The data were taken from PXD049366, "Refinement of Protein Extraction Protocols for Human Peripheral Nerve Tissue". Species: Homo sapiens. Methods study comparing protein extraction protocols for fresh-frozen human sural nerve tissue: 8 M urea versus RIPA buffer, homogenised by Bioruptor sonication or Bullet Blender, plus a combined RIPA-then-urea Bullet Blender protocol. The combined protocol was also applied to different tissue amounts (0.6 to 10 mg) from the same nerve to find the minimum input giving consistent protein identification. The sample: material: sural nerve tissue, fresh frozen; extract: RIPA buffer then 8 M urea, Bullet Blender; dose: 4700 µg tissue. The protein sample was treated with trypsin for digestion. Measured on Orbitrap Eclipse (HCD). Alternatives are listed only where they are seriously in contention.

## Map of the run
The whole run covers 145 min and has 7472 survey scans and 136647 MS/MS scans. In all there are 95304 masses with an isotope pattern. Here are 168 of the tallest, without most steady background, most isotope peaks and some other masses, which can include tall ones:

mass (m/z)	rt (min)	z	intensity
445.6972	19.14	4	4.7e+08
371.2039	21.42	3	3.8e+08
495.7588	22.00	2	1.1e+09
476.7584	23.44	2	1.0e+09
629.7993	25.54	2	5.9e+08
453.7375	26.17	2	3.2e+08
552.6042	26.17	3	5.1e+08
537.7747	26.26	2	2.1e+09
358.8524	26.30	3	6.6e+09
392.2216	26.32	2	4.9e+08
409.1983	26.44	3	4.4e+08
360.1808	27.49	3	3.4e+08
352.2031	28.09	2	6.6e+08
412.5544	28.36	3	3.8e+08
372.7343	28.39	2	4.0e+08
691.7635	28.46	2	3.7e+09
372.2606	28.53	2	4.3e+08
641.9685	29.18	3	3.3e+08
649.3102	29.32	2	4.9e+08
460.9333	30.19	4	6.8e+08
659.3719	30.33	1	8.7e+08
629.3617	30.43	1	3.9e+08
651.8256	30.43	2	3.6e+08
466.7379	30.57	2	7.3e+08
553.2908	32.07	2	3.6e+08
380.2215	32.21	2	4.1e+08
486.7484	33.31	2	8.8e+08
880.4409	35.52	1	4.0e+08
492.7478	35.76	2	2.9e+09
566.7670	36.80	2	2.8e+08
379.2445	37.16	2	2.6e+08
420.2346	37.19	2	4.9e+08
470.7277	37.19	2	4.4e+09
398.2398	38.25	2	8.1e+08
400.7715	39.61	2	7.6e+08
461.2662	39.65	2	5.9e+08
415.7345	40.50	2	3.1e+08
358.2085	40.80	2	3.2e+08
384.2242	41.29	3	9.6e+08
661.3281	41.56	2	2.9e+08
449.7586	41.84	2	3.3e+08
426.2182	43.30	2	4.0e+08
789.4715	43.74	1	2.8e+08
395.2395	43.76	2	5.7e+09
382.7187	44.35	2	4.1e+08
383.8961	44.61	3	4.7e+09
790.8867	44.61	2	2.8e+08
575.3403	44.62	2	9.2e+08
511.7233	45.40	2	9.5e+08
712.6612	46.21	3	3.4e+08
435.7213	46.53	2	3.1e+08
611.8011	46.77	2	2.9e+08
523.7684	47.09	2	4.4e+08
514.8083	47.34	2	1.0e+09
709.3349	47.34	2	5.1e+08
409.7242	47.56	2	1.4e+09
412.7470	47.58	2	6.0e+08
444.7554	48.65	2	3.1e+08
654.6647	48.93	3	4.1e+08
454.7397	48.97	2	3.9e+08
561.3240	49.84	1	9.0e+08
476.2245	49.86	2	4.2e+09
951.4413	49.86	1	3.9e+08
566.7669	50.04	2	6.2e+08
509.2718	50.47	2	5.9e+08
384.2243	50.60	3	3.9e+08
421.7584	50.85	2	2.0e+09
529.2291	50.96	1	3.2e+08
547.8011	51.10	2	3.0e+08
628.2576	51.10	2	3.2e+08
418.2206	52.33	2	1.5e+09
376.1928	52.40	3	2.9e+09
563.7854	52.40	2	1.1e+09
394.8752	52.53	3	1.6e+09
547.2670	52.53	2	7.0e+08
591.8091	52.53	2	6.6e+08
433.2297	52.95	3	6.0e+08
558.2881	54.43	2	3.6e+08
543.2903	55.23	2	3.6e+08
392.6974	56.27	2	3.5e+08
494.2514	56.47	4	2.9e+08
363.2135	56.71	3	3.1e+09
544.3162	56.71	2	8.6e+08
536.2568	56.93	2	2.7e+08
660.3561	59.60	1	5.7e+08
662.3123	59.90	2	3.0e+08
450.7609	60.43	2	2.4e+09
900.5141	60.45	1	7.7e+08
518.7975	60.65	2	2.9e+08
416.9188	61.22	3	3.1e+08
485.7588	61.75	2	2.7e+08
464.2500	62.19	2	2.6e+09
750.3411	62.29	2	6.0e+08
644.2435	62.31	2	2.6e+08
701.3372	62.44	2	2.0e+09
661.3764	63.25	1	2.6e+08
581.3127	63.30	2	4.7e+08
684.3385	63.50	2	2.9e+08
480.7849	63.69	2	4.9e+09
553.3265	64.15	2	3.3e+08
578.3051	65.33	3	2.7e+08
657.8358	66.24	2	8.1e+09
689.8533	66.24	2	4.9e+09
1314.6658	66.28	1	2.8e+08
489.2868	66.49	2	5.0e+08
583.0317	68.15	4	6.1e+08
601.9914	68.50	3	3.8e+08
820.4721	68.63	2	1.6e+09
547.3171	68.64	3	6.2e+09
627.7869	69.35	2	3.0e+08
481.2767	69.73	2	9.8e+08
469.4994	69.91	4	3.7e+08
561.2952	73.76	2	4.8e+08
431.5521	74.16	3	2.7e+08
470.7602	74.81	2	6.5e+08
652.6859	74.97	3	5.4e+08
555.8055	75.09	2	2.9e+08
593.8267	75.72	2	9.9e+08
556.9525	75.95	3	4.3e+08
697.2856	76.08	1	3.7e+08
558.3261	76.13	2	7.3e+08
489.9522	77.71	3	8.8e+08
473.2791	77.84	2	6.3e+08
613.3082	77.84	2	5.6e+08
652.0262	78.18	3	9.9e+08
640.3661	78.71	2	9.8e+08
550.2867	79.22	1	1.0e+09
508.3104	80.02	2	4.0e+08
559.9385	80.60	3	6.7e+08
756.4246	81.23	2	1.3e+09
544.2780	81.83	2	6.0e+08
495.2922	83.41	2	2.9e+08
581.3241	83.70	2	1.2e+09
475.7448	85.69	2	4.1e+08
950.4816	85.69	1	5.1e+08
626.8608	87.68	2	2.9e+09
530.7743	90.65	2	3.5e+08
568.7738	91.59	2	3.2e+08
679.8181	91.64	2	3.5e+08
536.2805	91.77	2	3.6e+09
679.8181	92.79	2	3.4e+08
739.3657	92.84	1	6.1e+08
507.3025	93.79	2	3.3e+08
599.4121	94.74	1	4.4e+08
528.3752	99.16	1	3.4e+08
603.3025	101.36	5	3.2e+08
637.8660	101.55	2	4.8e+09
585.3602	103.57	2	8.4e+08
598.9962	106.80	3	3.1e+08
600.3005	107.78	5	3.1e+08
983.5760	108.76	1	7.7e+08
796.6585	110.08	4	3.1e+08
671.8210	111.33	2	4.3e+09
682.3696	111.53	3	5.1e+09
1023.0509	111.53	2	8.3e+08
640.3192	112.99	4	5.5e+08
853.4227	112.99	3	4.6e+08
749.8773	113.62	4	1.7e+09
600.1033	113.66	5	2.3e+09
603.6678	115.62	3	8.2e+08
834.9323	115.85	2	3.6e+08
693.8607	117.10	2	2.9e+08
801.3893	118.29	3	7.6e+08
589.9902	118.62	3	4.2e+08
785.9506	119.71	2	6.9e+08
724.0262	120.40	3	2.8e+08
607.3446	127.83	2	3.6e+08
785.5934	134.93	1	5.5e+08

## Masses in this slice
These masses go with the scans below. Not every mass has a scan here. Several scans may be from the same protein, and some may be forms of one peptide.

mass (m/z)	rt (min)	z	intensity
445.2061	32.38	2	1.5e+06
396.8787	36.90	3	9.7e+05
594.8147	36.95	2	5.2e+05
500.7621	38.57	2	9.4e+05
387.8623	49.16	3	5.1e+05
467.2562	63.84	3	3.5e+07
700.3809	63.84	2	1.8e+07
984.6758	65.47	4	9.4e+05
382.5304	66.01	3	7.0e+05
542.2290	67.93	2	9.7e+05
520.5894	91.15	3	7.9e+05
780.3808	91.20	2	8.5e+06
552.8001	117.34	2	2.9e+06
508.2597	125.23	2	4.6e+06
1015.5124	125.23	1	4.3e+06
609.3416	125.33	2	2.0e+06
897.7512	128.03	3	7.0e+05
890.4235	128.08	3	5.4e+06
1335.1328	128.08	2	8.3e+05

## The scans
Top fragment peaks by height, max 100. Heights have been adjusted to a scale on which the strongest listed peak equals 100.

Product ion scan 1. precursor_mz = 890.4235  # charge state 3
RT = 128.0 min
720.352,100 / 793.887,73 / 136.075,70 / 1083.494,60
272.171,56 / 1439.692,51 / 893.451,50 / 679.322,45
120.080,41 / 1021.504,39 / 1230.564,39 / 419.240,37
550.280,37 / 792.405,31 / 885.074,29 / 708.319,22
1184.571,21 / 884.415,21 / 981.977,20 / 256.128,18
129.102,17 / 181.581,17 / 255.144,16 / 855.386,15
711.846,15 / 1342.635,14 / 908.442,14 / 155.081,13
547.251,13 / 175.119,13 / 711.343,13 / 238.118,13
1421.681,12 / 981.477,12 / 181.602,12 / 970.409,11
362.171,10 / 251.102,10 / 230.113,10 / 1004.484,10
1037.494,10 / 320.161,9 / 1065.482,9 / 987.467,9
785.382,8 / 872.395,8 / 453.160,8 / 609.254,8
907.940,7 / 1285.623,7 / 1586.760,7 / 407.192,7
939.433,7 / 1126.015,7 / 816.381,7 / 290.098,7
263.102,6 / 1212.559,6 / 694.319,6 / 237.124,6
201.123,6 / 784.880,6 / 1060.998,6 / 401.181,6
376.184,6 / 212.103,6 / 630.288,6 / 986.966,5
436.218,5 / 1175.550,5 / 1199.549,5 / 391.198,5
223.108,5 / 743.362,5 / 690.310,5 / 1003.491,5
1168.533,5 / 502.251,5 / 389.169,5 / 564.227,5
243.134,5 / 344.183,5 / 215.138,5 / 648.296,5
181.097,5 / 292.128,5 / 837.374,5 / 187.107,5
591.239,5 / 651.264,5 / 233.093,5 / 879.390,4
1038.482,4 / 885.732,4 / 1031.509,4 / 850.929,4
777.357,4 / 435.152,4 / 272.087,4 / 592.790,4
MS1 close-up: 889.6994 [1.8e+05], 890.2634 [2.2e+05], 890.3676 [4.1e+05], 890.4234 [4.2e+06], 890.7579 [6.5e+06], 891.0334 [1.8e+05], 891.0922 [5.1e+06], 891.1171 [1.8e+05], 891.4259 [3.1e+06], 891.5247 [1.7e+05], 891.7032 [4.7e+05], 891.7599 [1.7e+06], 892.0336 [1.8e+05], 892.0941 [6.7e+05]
ID: GVYSSDVFDIFPGTYQTLEMFPR
Probability: 0.99
Other candidates: none
Source protein: Ceruloplasmin (CP, P00450)
Ions assigned:
immonium F 120.080
a2 129.102
immonium Y 136.075
int(PG) 155.081
y1 175.119
int(QT-18) 212.103
int(TL) 215.138
int(YS-28) 223.108
int(QT) 230.113
int(YS-18) 233.093
int(PGT-18) 238.118
int(LE) 243.134
int(YS) 251.102
y2-17 255.144
int(PGT) 256.128
int(FD) 263.102
int(SSD-18) 272.087
y2 272.171
int(SSD) 290.098
int(YQ) 292.128
b3 320.161
int(TLE) 344.183
int(DVF) 362.171
int(FDI) 376.184
b4 407.192
y3 419.240
int(YSSD) 453.160
y8-18^2 502.251
int(PGTYQ) 547.251
y4 550.280
b6-18 591.239
y9^2 592.790
b6 609.254
int(PGTYQT) 648.296
y5 679.322
b7-18 690.310
b7 708.319
y12-18^2 711.343
y12-17^2 711.846
y12^2 720.352
y13-18^2 784.880
y13-17^2 785.382
y6 792.405
y13^2 793.887
b8-18 837.374
b8 855.386
prec-18^3 884.415
y7 893.451
y15^2 907.940
y15^2 iso1 908.442
b9 970.409
y16^2 981.477
y16^2 iso1 981.977
y8-18 1003.491
y8-17 1004.484
y8 1021.504
b10-18 1065.482
b10 1083.494
y20^2 1175.550
y9 1184.571
b11-18 1212.559
b11 1230.564
y10 1285.623
y11 1342.635
y12-18 1421.681
y12 1439.692
y13 1586.760

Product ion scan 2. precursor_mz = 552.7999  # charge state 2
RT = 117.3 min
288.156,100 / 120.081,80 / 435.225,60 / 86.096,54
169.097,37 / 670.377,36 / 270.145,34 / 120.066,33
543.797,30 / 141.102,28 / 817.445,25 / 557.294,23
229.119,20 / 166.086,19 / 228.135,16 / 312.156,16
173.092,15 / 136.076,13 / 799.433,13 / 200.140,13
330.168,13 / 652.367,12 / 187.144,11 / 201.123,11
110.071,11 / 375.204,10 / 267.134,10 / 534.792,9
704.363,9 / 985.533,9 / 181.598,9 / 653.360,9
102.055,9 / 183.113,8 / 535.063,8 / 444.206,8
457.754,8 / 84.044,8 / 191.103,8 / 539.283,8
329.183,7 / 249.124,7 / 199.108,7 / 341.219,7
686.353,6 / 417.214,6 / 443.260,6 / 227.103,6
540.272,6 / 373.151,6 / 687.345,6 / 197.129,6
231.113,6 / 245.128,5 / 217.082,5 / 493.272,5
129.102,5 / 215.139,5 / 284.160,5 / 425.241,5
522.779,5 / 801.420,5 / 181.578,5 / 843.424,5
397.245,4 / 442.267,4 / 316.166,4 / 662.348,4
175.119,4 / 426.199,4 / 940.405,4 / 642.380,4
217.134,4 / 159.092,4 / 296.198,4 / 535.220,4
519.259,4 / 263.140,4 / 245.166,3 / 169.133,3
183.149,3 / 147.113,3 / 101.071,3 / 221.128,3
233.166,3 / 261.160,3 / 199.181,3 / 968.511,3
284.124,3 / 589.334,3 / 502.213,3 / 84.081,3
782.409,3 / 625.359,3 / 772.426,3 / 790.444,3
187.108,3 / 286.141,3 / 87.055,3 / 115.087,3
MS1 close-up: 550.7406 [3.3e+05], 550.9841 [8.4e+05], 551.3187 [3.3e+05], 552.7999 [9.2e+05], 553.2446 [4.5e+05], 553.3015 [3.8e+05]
ID: IDTINLFPAT
Probability: 0.99
Other candidates: none
Source protein: Ceruloplasmin (CP, P00450)
Ions assigned:
immonium L/I 86.096
immonium N 87.055
y1-18 102.055
y1 120.066
immonium F 120.081
int(PA-28) 141.102
int(PA) 169.097
y2-18 173.092
int(TI-28) 187.144
y2 191.103
int(TI-18) 197.129
int(IN-28) 200.140
a2 201.123
int(TI) 215.139
int(DT) 217.082
int(FP-28) 217.134
int(IN) 228.135
b2 229.119
int(LF-28) 233.166
int(FP) 245.128
int(LF) 261.160
y3-18 270.145
y3 288.156
b3-18 312.156
int(FPA) 316.166
int(TIN) 329.183
b3 330.168
int(INL) 341.219
int(NLF) 375.204
y4-18 417.214
b4-18 425.241
y4 435.225
int(TINL) 442.267
b5-18 539.283
b5-17 540.272
prec-18^2 543.797
b5 557.294
a6 642.380
b6-18 652.367
y6 662.348
b6 670.377
b7-18 799.433
b7 817.445
b9-17 968.511
b9 985.533

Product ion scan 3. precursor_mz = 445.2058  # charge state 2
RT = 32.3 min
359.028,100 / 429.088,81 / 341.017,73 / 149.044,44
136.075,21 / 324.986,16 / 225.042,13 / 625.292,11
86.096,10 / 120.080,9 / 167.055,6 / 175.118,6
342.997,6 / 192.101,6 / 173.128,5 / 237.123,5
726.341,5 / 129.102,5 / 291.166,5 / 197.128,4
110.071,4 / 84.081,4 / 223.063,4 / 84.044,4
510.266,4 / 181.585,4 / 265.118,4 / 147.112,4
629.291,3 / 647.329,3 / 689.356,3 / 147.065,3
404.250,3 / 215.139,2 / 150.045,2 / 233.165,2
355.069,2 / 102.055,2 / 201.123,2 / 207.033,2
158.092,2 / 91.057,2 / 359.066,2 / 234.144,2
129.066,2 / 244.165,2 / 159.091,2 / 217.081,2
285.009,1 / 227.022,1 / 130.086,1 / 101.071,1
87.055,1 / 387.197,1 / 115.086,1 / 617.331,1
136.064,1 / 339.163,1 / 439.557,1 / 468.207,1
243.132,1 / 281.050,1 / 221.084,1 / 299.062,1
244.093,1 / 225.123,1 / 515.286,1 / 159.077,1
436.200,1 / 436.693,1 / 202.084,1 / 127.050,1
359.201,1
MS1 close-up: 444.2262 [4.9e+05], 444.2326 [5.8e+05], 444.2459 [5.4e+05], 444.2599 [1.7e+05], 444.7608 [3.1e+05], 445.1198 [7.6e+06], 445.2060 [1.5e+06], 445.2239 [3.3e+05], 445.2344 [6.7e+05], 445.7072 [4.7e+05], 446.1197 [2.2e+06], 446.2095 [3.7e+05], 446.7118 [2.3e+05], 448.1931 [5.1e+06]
ID: YTDSTFR
Probability: 0.55
Other candidates: none
Source protein: Ceruloplasmin (CP, P00450), if the peptide is right
Ions assigned:
immonium F 120.080
immonium Y 136.075
y1-17 158.092
y1 175.118
a2 237.123
b2 265.118
prec-18^2 436.200
prec-17^2 436.693
y4 510.266
y5 625.292
y6 726.341

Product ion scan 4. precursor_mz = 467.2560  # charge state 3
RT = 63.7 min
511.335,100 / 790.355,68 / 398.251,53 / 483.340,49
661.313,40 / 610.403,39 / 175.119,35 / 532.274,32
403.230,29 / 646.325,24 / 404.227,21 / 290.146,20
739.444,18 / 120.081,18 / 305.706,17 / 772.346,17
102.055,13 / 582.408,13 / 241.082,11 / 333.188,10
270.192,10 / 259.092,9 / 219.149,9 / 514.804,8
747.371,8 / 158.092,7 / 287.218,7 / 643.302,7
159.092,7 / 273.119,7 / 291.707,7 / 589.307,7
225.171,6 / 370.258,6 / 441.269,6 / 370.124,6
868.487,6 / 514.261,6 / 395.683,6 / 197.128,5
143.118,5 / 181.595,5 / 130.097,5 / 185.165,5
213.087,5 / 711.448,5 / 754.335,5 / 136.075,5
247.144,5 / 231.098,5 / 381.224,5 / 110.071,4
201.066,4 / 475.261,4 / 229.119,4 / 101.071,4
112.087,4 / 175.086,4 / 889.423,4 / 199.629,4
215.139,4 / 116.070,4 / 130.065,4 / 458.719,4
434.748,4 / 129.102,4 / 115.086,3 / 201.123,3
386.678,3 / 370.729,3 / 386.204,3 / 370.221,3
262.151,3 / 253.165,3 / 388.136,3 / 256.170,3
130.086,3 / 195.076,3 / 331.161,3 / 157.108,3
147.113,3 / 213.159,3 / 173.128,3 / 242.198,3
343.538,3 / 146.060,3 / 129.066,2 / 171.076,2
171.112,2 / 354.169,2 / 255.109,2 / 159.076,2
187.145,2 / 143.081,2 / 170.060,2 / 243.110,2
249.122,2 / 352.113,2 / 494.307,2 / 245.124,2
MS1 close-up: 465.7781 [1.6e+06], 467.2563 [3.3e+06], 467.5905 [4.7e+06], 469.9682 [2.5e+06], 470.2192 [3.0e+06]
ID: RIQLVEEELDR
Probability: 0.99
Other candidates: none
Source protein: Tropomyosin alpha-4 chain (TPM4, P67936) (or a close relative)
Ions assigned:
immonium Q 101.071
immonium E 102.055
immonium R-17 112.087
y1-18 157.108
y1-17 158.092
y1 175.119
int(LV-28) 185.165
b3^2 199.629
int(VE-28) 201.123
int(LV) 213.159
int(VE) 229.119
int(EE-28) 231.098
int(EE-18) 241.082
a2 242.198
b2-17 253.165
b4^2 256.170
int(EE) 259.092
b2 270.192
y2-17 273.119
y2 290.146
b5^2 305.706
y5^2 331.161
int(EEE-18) 370.124
a3 370.258
b3-17 381.224
y3-17 386.204
y6-18^2 386.678
int(EEE) 388.136
y6^2 395.683
b3 398.251
y3 403.230
b7^2 434.748
a4 483.340
b4-17 494.307
b4 511.335
y4-18 514.261
y4 532.274
a5 582.408
b5 610.403
y5-18 643.302
y5 661.313
a6 711.448
b6 739.444
y6-18 772.346
y6 790.355
b7 868.487
y7 889.423

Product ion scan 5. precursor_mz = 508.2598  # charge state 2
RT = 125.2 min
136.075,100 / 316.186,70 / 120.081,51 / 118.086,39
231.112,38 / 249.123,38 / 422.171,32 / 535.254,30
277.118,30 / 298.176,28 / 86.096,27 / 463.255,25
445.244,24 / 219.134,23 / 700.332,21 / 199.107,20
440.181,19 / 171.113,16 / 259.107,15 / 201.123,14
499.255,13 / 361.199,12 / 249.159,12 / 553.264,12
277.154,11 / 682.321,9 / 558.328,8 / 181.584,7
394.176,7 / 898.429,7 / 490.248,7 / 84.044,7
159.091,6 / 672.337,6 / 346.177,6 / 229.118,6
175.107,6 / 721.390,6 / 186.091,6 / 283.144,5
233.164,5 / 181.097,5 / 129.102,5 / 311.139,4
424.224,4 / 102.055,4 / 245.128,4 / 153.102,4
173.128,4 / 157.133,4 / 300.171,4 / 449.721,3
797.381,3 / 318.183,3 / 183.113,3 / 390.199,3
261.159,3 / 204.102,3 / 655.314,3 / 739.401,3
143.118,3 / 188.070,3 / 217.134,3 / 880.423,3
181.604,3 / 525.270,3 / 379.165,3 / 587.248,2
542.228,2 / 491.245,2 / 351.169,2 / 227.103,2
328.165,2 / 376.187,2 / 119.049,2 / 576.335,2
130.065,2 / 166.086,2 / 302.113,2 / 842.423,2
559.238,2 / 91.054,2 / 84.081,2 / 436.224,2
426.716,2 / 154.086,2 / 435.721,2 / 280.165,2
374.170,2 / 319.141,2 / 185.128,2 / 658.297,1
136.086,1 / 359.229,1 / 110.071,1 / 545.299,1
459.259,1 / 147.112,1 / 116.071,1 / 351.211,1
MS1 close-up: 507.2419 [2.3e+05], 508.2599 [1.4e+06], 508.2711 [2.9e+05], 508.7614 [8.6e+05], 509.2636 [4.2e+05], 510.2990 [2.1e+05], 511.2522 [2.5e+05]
ID: EFYLFPTV
Probability: 0.99
Other candidates: none
Source protein: Ceruloplasmin (CP, P00450)
Ions assigned:
immonium E-18 84.044
immonium L/I 86.096
a1 102.055
y1 118.086
immonium F 120.081
immonium Y 136.075
int(PT-28) 171.113
int(PT-18) 181.097
int(PT) 199.107
y2-18 201.123
int(FP-28) 217.134
y2 219.134
int(LF-28) 233.164
int(FP) 245.128
a2 249.123
int(YL-28) 249.159
b2-18 259.107
int(LF) 261.159
b2 277.118
int(YL) 277.154
int(FY-28) 283.144
y3-18 298.176
int(FY) 311.139
y3 316.186
int(FPT-18) 328.165
int(FPT) 346.177
b3-18 422.171
int(FYL) 424.224
b3 440.181
y4-18 445.244
int(LFPT) 459.259
y4 463.255
prec-18^2 499.255
a4 525.270
b4-18 535.254
b4 553.264
y5-18 558.328
y5 576.335
a5 672.337
b5-18 682.321
b5 700.332
y6-18 721.390
y6 739.401
b6 797.381
b7-18 880.423
b7 898.429

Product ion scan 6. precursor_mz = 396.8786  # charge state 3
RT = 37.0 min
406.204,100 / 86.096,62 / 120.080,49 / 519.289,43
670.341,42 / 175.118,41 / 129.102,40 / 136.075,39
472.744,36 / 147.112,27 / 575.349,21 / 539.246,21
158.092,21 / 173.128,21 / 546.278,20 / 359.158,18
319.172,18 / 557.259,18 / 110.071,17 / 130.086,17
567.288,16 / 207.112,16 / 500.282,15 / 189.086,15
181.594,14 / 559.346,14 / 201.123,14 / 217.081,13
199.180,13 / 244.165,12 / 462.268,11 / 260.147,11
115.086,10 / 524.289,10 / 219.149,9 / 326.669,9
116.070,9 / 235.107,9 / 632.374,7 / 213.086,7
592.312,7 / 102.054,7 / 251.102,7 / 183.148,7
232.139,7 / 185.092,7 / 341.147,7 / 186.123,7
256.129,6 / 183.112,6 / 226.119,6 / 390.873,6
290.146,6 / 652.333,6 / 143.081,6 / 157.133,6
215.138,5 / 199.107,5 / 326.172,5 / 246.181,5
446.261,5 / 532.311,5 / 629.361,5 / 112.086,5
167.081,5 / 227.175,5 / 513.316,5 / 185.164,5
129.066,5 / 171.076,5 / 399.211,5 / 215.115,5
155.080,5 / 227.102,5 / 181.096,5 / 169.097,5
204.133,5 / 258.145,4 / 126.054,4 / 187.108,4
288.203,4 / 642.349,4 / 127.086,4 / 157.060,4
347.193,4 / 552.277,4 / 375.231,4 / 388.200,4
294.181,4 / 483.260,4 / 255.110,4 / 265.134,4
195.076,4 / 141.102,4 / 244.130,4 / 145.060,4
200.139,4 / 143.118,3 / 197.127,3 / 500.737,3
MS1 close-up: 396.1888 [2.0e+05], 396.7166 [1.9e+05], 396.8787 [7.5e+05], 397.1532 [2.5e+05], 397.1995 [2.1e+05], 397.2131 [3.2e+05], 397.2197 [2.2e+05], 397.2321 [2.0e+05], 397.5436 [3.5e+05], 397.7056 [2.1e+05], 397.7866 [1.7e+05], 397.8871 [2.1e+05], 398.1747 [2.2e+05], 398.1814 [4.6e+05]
ID: KDDPTLLSSGR
Probability: 0.99
Other candidates: none
Source protein: Protein-L-isoaspartate(D-aspartate) O-methyltransferase (PCMT1, P22061)
Ions assigned:
immonium L/I 86.096
immonium R-17 112.086
y1-17 158.092
b3-18^2 171.076
y1 175.118
y2-17 215.115
b2-18 226.119
b2-17 227.102
y2 232.139
b2 244.130
y5^2 260.147
y3 319.172
b6-18^2 326.669
b3-18 341.147
b3 359.158
prec-18^3 390.873
y4 406.204
y5 519.289
b5-18 539.246
b5 557.259
y6 632.374
a6 642.349
b6-18 652.333
b6 670.341

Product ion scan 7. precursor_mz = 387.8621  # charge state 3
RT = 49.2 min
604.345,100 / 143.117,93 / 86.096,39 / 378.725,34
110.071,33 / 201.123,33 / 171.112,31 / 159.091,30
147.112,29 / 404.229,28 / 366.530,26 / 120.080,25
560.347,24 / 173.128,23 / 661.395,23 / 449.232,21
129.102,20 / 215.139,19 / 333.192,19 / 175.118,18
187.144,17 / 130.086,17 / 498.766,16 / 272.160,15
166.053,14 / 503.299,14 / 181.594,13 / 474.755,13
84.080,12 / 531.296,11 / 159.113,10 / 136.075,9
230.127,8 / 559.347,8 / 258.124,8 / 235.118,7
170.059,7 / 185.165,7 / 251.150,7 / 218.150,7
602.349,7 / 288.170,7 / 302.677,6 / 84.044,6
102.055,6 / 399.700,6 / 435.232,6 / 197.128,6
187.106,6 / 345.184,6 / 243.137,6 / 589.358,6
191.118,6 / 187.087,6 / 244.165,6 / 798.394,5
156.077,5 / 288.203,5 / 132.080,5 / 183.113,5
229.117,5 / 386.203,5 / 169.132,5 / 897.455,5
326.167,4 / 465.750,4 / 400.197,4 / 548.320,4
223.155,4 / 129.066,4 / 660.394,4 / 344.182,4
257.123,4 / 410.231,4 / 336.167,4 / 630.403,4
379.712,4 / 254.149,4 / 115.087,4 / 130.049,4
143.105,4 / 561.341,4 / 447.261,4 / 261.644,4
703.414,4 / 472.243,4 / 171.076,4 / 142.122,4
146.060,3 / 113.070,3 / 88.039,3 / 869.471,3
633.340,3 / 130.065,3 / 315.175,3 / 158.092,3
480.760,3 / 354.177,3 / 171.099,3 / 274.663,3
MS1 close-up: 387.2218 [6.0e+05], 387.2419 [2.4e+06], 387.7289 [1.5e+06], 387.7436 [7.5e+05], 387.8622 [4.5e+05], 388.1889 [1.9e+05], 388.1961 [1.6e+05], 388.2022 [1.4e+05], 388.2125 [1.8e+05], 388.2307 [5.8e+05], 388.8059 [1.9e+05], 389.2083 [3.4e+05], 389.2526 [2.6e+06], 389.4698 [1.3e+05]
ID: HIDREFVVM[+15.9949]
Probability: 0.55
Other candidates: none
Source protein: Ceruloplasmin (CP, P00450), if the peptide is right
Ions assigned:
immonium E-18 84.044
immonium L/I 86.096
immonium D 88.039
immonium E 102.055
immonium H 110.071
immonium F 120.080
y1 166.053
y2-64 201.123
a2 223.155
b2 251.150
b4^2 261.644
b5^2 326.167
prec-64^3 366.530
b6^2 399.700
y4-64 447.261
b7^2 449.232
b8^2 498.766
b6 798.394
b7 897.455

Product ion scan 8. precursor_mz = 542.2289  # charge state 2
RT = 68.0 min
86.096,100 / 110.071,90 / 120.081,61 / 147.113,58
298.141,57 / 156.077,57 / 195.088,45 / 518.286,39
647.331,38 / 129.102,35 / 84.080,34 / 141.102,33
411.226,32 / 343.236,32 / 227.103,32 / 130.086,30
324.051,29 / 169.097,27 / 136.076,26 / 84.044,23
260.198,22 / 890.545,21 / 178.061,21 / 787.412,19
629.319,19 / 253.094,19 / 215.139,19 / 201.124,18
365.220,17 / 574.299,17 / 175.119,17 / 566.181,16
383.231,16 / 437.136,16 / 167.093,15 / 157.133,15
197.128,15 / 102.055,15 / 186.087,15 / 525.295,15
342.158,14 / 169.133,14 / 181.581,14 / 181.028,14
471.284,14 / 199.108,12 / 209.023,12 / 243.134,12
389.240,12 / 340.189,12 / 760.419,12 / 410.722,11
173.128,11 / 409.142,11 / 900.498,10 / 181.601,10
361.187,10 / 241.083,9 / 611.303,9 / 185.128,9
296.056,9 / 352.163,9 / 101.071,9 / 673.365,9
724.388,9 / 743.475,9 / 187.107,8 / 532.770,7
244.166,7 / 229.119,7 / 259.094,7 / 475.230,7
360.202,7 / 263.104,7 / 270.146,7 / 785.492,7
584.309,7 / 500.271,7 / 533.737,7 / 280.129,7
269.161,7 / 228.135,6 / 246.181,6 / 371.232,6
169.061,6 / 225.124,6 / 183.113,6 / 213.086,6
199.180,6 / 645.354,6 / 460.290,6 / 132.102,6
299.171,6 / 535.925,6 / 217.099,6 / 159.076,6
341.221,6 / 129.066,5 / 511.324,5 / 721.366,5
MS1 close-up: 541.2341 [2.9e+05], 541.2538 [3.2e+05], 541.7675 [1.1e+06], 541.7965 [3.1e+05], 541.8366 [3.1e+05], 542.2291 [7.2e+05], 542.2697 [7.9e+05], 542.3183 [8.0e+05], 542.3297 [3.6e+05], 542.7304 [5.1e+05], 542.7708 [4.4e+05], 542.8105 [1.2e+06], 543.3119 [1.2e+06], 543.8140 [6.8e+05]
ID: C[+47.9847]GDLEEELK
Probability: 0.85
Other candidates: none
Source protein: Tropomyosin alpha-4 chain (TPM4, P67936) (or a close relative)
Ions assigned:
immonium E-18 84.044
immonium K-17 84.080
immonium L/I 86.096
immonium E 102.055
y1-18 129.102
y1-17 130.086
y1 147.113
a2 181.028
b2 209.023
y2 260.198
a3 296.056
b3 324.051
y3-18 371.232
y3 389.240
a4 409.142
b4 437.136
y4-18 500.271
y4 518.286
b5 566.181
y5-18 629.319
y5 647.331
y6 760.419

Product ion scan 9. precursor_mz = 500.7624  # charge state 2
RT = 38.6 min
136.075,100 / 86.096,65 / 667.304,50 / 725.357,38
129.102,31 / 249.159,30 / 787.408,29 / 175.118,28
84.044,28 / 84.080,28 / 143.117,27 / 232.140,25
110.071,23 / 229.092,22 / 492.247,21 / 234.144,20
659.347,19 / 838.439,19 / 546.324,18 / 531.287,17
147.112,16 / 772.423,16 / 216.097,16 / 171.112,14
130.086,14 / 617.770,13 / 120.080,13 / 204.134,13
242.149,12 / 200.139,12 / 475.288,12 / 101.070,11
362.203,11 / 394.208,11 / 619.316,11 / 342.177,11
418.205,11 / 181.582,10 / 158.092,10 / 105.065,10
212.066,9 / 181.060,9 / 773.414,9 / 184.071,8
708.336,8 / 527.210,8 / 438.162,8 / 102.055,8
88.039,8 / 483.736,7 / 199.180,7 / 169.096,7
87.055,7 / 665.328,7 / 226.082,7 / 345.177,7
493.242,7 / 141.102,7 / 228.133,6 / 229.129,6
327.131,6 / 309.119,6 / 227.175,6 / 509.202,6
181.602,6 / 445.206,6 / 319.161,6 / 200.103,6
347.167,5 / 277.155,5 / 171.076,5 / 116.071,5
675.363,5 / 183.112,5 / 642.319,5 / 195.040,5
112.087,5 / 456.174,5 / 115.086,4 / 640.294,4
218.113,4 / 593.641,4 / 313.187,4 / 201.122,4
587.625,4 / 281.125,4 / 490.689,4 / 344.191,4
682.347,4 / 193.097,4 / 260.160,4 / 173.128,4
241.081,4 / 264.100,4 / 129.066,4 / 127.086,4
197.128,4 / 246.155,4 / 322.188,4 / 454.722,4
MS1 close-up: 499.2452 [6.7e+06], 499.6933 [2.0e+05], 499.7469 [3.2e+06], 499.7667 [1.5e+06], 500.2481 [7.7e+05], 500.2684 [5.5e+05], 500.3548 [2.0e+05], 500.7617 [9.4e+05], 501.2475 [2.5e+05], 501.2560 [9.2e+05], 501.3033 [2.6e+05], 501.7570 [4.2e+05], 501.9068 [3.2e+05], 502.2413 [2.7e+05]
ID: NNLQLADGR
Probability: 0.99
Other candidates: none
Source protein: Thrombospondin-4 (THBS4, P35443)
Ions assigned:
immonium Q-17 84.044
immonium L/I 86.096
a1 87.055
immonium D 88.039
immonium Q 101.070
immonium R-17 112.087
y1-17 158.092
y1 175.118
b2-17 212.066
b2 229.092
y2 232.140
int(QLA) 313.187
b3 342.177
y3 347.167
y4 418.205
prec-17^2 492.247
y5 531.287
y6-17 642.319
y6 659.347
y7 772.423

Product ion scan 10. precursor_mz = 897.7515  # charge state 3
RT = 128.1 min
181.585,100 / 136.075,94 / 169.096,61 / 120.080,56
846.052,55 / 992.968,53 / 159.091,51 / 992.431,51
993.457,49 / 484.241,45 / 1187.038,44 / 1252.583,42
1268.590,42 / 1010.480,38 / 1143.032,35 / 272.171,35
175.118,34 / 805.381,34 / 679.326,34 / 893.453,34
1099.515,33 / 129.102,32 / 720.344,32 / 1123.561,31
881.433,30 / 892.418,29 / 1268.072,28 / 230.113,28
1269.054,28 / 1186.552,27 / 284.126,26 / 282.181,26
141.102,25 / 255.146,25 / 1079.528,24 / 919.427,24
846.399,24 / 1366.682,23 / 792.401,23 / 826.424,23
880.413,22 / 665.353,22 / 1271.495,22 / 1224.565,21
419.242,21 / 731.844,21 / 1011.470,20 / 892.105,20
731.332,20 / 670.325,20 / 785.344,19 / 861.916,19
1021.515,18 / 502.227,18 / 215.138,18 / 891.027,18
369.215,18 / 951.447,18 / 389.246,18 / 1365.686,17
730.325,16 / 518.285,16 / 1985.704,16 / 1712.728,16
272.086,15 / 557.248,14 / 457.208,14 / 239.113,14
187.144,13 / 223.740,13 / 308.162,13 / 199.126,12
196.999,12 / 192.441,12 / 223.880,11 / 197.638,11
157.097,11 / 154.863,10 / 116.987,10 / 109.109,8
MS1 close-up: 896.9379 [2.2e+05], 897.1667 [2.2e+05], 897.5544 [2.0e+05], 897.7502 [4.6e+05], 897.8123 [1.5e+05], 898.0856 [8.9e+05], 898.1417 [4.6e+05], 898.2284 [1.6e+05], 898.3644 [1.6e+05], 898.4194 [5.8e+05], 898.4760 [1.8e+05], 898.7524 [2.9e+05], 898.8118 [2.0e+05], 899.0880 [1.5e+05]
Compared with scan 1, this peptide measures about 21.98 Da heavier. The peaks in common include that scan's y1, y2, y3, y5, y6, y7, y8 and y12^2. Moved by the same mass, divided by the ion's charge: that scan's y20^2 to 1186.552.
ID: GVYSSDVFDIFPGTYQTLEMFPR plus a sodium ion in place of a proton (+21.982 Da), site not determined
Probability: 0.90
Other candidates: none
Source protein: Ceruloplasmin (CP, P00450)
Ions assigned:
immonium F 120.080
a2 129.102
immonium Y 136.075
b2 157.097
y1 175.118
y2-17 255.146
y2 272.171
y3 419.242
y5 679.326
y12^2 720.344
y6 792.401
y7 893.453
y8 1021.515
y18^2 1099.515
y19^2 1143.032
y20^2 1186.552
y21^2 1268.072
y10-17 1268.590

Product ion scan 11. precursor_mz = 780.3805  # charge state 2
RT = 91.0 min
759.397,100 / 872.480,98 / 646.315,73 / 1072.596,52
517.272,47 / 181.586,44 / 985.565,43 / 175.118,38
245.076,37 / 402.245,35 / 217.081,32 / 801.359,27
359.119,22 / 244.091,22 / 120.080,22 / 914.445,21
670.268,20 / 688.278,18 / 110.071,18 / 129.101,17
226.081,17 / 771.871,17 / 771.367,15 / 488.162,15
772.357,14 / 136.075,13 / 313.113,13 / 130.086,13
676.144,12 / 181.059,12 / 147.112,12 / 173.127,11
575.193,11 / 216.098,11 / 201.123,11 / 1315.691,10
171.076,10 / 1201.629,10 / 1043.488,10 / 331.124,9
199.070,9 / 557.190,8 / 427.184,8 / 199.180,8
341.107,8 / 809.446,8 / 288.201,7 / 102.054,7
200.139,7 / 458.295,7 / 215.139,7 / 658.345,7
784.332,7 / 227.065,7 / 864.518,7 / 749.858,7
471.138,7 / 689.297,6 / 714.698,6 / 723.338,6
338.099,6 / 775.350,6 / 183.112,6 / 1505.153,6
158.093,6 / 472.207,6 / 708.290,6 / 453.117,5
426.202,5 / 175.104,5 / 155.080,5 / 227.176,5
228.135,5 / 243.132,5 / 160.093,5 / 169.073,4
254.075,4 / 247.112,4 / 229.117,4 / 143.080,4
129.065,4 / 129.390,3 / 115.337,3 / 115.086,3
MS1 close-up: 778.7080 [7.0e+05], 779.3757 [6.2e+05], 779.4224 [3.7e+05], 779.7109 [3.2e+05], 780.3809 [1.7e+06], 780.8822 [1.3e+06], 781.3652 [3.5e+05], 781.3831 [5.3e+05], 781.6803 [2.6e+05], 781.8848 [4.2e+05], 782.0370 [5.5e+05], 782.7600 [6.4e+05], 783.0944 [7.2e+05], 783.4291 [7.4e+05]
ID: DENESLLLEDNIR
Probability: 0.99
Other candidates: none
Source protein: Ceruloplasmin (CP, P00450)
Ions assigned:
immonium E 102.054
y1-17 158.093
int(SL-28) 173.127
y1 175.118
int(SL-18) 183.112
int(LL-28) 199.180
int(NI-28) 200.139
int(SL) 201.123
int(LE-28) 215.139
int(EN-28) 216.098
a2 217.081
int(EN-18) 226.081
b2-18 227.065
int(LL) 227.176
int(NI) 228.135
int(LE) 243.132
int(EN) 244.091
b2 245.076
y2 288.201
a3 331.124
b3-18 341.107
b3 359.119
y3 402.245
b4-17 471.138
b4 488.162
y4 517.272
b5 575.193
y5 646.315
y11^2 658.345
b6-18 670.268
b6 688.278
y6 759.397
prec-18^2 771.367
prec-17^2 771.871
b7-17 784.332
b7 801.359
y7 872.480
b8 914.445
y8 985.565
b9 1043.488
y9 1072.596
y10 1201.629
y11 1315.691

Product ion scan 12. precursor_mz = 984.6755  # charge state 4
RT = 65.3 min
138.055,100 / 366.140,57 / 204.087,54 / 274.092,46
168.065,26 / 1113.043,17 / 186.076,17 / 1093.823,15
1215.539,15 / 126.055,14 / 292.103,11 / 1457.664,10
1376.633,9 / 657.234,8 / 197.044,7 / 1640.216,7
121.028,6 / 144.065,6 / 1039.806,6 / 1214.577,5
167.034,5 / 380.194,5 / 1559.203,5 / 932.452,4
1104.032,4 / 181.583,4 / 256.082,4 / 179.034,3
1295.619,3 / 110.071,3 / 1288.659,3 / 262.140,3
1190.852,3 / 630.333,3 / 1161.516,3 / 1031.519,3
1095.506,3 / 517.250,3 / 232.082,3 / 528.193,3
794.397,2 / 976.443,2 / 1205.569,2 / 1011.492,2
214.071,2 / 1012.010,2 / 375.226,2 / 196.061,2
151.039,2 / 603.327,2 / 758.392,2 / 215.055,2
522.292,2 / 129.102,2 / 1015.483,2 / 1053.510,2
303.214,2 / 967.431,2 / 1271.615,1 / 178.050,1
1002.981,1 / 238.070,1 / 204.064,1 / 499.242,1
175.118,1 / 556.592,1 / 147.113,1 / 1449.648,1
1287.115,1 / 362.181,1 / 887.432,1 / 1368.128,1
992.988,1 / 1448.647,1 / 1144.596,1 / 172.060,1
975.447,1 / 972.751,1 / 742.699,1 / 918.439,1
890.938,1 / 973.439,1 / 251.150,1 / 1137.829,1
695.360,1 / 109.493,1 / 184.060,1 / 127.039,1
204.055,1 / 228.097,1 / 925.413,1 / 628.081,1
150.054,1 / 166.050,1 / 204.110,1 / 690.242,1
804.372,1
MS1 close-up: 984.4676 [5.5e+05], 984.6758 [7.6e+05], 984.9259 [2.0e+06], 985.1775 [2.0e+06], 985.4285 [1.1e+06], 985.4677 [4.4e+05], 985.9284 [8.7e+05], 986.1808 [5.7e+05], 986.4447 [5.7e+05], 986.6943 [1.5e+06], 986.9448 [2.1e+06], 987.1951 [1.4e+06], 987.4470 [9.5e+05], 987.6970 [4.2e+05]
ID: ELHHLQEQN[+1913.6770]VSNAFLDK
Probability: 0.90
Other candidates: none
Source protein: Ceruloplasmin (CP, P00450)
Ions assigned:
immonium H 110.071
y1-18 129.102
ox HexNAc fragment 138.055
ox HexNAc fragment 144.065
y1 147.113
ox HexNAc-2H2O 168.065
ox HexNAc-H2O 186.076
ox HexNAc 204.087
int(LH) 251.150
y2 262.140
ox NeuAc-H2O 274.092
ox NeuAc 292.103
b3-18 362.181
ox HexHexNAc 366.140
y3 375.226
b3 380.194
b4-18 499.242
b4 517.250
y4 522.292
ox Hex2HexNAc 528.193
b5 630.333
ox HexHexNAcNeuAc 657.234
b6 758.392
y7 794.397
b7 887.432
Y0^2 1011.492
b8 1015.483
Y1^2 1113.043
Y2^2 1214.577
Y3^2 1295.619
Y4^2 1376.633
Y5^2 1457.664

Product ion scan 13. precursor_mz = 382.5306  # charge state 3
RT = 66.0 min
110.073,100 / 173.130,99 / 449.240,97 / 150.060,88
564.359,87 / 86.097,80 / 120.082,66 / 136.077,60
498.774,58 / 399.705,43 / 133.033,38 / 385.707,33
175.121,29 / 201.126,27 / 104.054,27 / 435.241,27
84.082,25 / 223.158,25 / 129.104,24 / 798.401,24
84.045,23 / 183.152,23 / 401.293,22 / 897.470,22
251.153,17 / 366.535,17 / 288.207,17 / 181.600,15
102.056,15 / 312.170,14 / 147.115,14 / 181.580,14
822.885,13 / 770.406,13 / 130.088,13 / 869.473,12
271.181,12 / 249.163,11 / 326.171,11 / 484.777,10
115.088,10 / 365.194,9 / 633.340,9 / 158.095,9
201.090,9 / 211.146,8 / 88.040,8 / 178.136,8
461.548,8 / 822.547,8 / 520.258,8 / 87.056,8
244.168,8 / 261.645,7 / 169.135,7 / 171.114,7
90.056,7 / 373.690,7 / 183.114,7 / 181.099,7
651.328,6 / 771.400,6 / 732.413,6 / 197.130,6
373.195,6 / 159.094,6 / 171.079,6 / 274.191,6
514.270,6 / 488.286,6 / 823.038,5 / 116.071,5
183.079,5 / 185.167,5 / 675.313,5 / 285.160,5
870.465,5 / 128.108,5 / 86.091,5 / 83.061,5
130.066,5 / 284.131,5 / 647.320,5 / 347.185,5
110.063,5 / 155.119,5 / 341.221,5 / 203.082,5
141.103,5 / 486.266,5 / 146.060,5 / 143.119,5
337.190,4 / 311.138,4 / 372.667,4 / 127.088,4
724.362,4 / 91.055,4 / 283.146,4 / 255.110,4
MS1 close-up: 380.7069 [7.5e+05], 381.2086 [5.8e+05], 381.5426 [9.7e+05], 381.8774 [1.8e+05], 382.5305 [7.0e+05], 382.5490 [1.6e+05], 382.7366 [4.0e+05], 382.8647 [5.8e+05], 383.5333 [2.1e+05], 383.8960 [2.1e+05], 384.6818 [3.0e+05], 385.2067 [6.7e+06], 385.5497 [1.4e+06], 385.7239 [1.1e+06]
ID: HIDREFVVM
Probability: 0.98
Other candidates: none
Source protein: Ceruloplasmin (CP, P00450)
Ions assigned:
immonium E-18 84.045
immonium L/I 86.097
immonium D 88.040
immonium E 102.056
immonium M 104.054
immonium H 110.073
immonium F 120.082
y1 150.060
a2 223.158
b2 251.153
b4^2 261.645
b5^2 326.171
b6^2 399.705
b7^2 449.240
b8^2 498.774
int(IDRE) 514.270
b5 651.328
a6 770.406
b6 798.401
a7 869.473
b7 897.470

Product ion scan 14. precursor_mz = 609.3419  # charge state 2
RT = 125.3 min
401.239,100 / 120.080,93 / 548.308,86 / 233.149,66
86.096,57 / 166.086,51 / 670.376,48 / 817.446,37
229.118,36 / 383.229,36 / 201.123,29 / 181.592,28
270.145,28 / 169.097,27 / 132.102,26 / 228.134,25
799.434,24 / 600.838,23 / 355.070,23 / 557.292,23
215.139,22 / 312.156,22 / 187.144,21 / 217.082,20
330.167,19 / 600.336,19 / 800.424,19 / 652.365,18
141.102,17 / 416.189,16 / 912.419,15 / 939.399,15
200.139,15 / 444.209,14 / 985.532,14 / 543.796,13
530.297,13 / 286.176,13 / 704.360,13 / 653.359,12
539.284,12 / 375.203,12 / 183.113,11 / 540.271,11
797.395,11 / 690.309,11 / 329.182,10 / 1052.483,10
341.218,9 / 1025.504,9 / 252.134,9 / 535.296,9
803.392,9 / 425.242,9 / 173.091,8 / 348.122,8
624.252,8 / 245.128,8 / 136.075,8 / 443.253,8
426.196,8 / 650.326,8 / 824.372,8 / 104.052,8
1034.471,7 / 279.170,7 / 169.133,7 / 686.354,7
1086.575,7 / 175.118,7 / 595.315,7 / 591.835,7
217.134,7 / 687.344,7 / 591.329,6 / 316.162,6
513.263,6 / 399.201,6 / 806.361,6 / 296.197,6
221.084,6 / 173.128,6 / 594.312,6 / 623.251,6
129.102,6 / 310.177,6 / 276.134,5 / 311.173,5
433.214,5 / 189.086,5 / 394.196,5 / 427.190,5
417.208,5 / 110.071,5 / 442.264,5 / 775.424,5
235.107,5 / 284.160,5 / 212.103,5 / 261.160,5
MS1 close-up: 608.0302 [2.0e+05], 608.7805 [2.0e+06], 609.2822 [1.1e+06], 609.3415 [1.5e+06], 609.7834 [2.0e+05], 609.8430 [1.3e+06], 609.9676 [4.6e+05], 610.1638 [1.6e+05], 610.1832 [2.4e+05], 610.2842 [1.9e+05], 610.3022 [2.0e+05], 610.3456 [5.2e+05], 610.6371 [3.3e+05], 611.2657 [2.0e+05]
Against scan 2, this peptide measures about 113.08 Da heavier. Shared peaks include scan 2's b2, b3, b5, b6, b7 and b9. Shifted by that mass: that scan's y1 to 233.149 (y2 here), y3 to 401.239 (y4 here), y4 to 548.308 (y5 here).
ID: IDTINLFPATL
Probability: 0.99
Other candidates: none
Source protein: Ceruloplasmin (CP, P00450)
Ions assigned:
immonium L/I 86.096
immonium F 120.080
y1 132.102
int(PA-28) 141.102
int(PA) 169.097
int(AT) 173.091
int(DT-28) 189.086
int(IN-28) 200.139
a2 201.123
y2-18 215.139
int(DT) 217.082
int(FP-28) 217.134
int(IN) 228.134
b2 229.118
y2 233.149
int(FP) 245.128
int(PAT-18) 252.134
int(LF) 261.160
int(PAT) 270.145
y3-18 286.176
int(TIN-18) 311.173
b3-18 312.156
int(TIN) 329.182
b3 330.167
int(INL) 341.218
int(NLF) 375.203
y4-18 383.229
y4 401.239
b4-18 425.242
int(TINL) 442.264
b4 443.253
int(DTIN) 444.209
y5-18 530.297
b5-18 539.284
b5-17 540.271
y5 548.308
b5 557.292
prec-18^2 600.336
prec-18^2 iso1 600.838
b6-18 652.365
b6 670.376
b7-18 799.434
b7-17 800.424
b7 817.446
b9 985.532
b10 1086.575

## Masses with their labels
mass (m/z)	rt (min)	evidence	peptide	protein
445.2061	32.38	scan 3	YTDSTFR (uncertain)	CP, if the peptide is right
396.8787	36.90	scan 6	KDDPTLLSSGR	PCMT1
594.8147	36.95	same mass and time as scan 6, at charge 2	KDDPTLLSSGR	PCMT1
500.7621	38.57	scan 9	NNLQLADGR	THBS4
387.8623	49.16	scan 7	HIDREFVVM[+15.9949] (uncertain)	CP, if the peptide is right
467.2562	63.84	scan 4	RIQLVEEELDR	TPM4 (or a close relative)
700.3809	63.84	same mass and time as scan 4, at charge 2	RIQLVEEELDR	TPM4 (or a close relative)
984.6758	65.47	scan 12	ELHHLQEQN[+1913.6770]VSNAFLDK	CP
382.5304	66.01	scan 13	HIDREFVVM	CP
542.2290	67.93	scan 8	C[+47.9847]GDLEEELK	TPM4 (or a close relative)
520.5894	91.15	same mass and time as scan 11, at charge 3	DENESLLLEDNIR	CP
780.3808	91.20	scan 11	DENESLLLEDNIR	CP
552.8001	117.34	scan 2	IDTINLFPAT	CP
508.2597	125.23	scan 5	EFYLFPTV	CP
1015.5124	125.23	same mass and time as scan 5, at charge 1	EFYLFPTV	CP
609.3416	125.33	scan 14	IDTINLFPATL	CP
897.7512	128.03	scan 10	GVYSSDVFDIFPGTYQTLEMFPR + a sodium ion in place of a proton (+21.982 Da) (site open)	CP
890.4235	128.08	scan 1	GVYSSDVFDIFPGTYQTLEMFPR	CP
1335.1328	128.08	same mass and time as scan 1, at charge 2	GVYSSDVFDIFPGTYQTLEMFPR	CP

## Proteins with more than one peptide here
- Scans 1, 2, 5, 10, 11, 12, 13 and 14: 7 peptides of Ceruloplasmin (CP, P00450). These scans cover residues 212-220, 311-321, 577-584, 586-598, 754-770 and 1009-1031 of its 1065 residues. Scans 3 and 7 may belong here too.
- Scans 4 and 8: 2 peptides of Tropomyosin alpha-4 chain (TPM4, P67936). These scans cover residues 55-65 and 154-162 of its 248 residues. Each could also come from a close relative.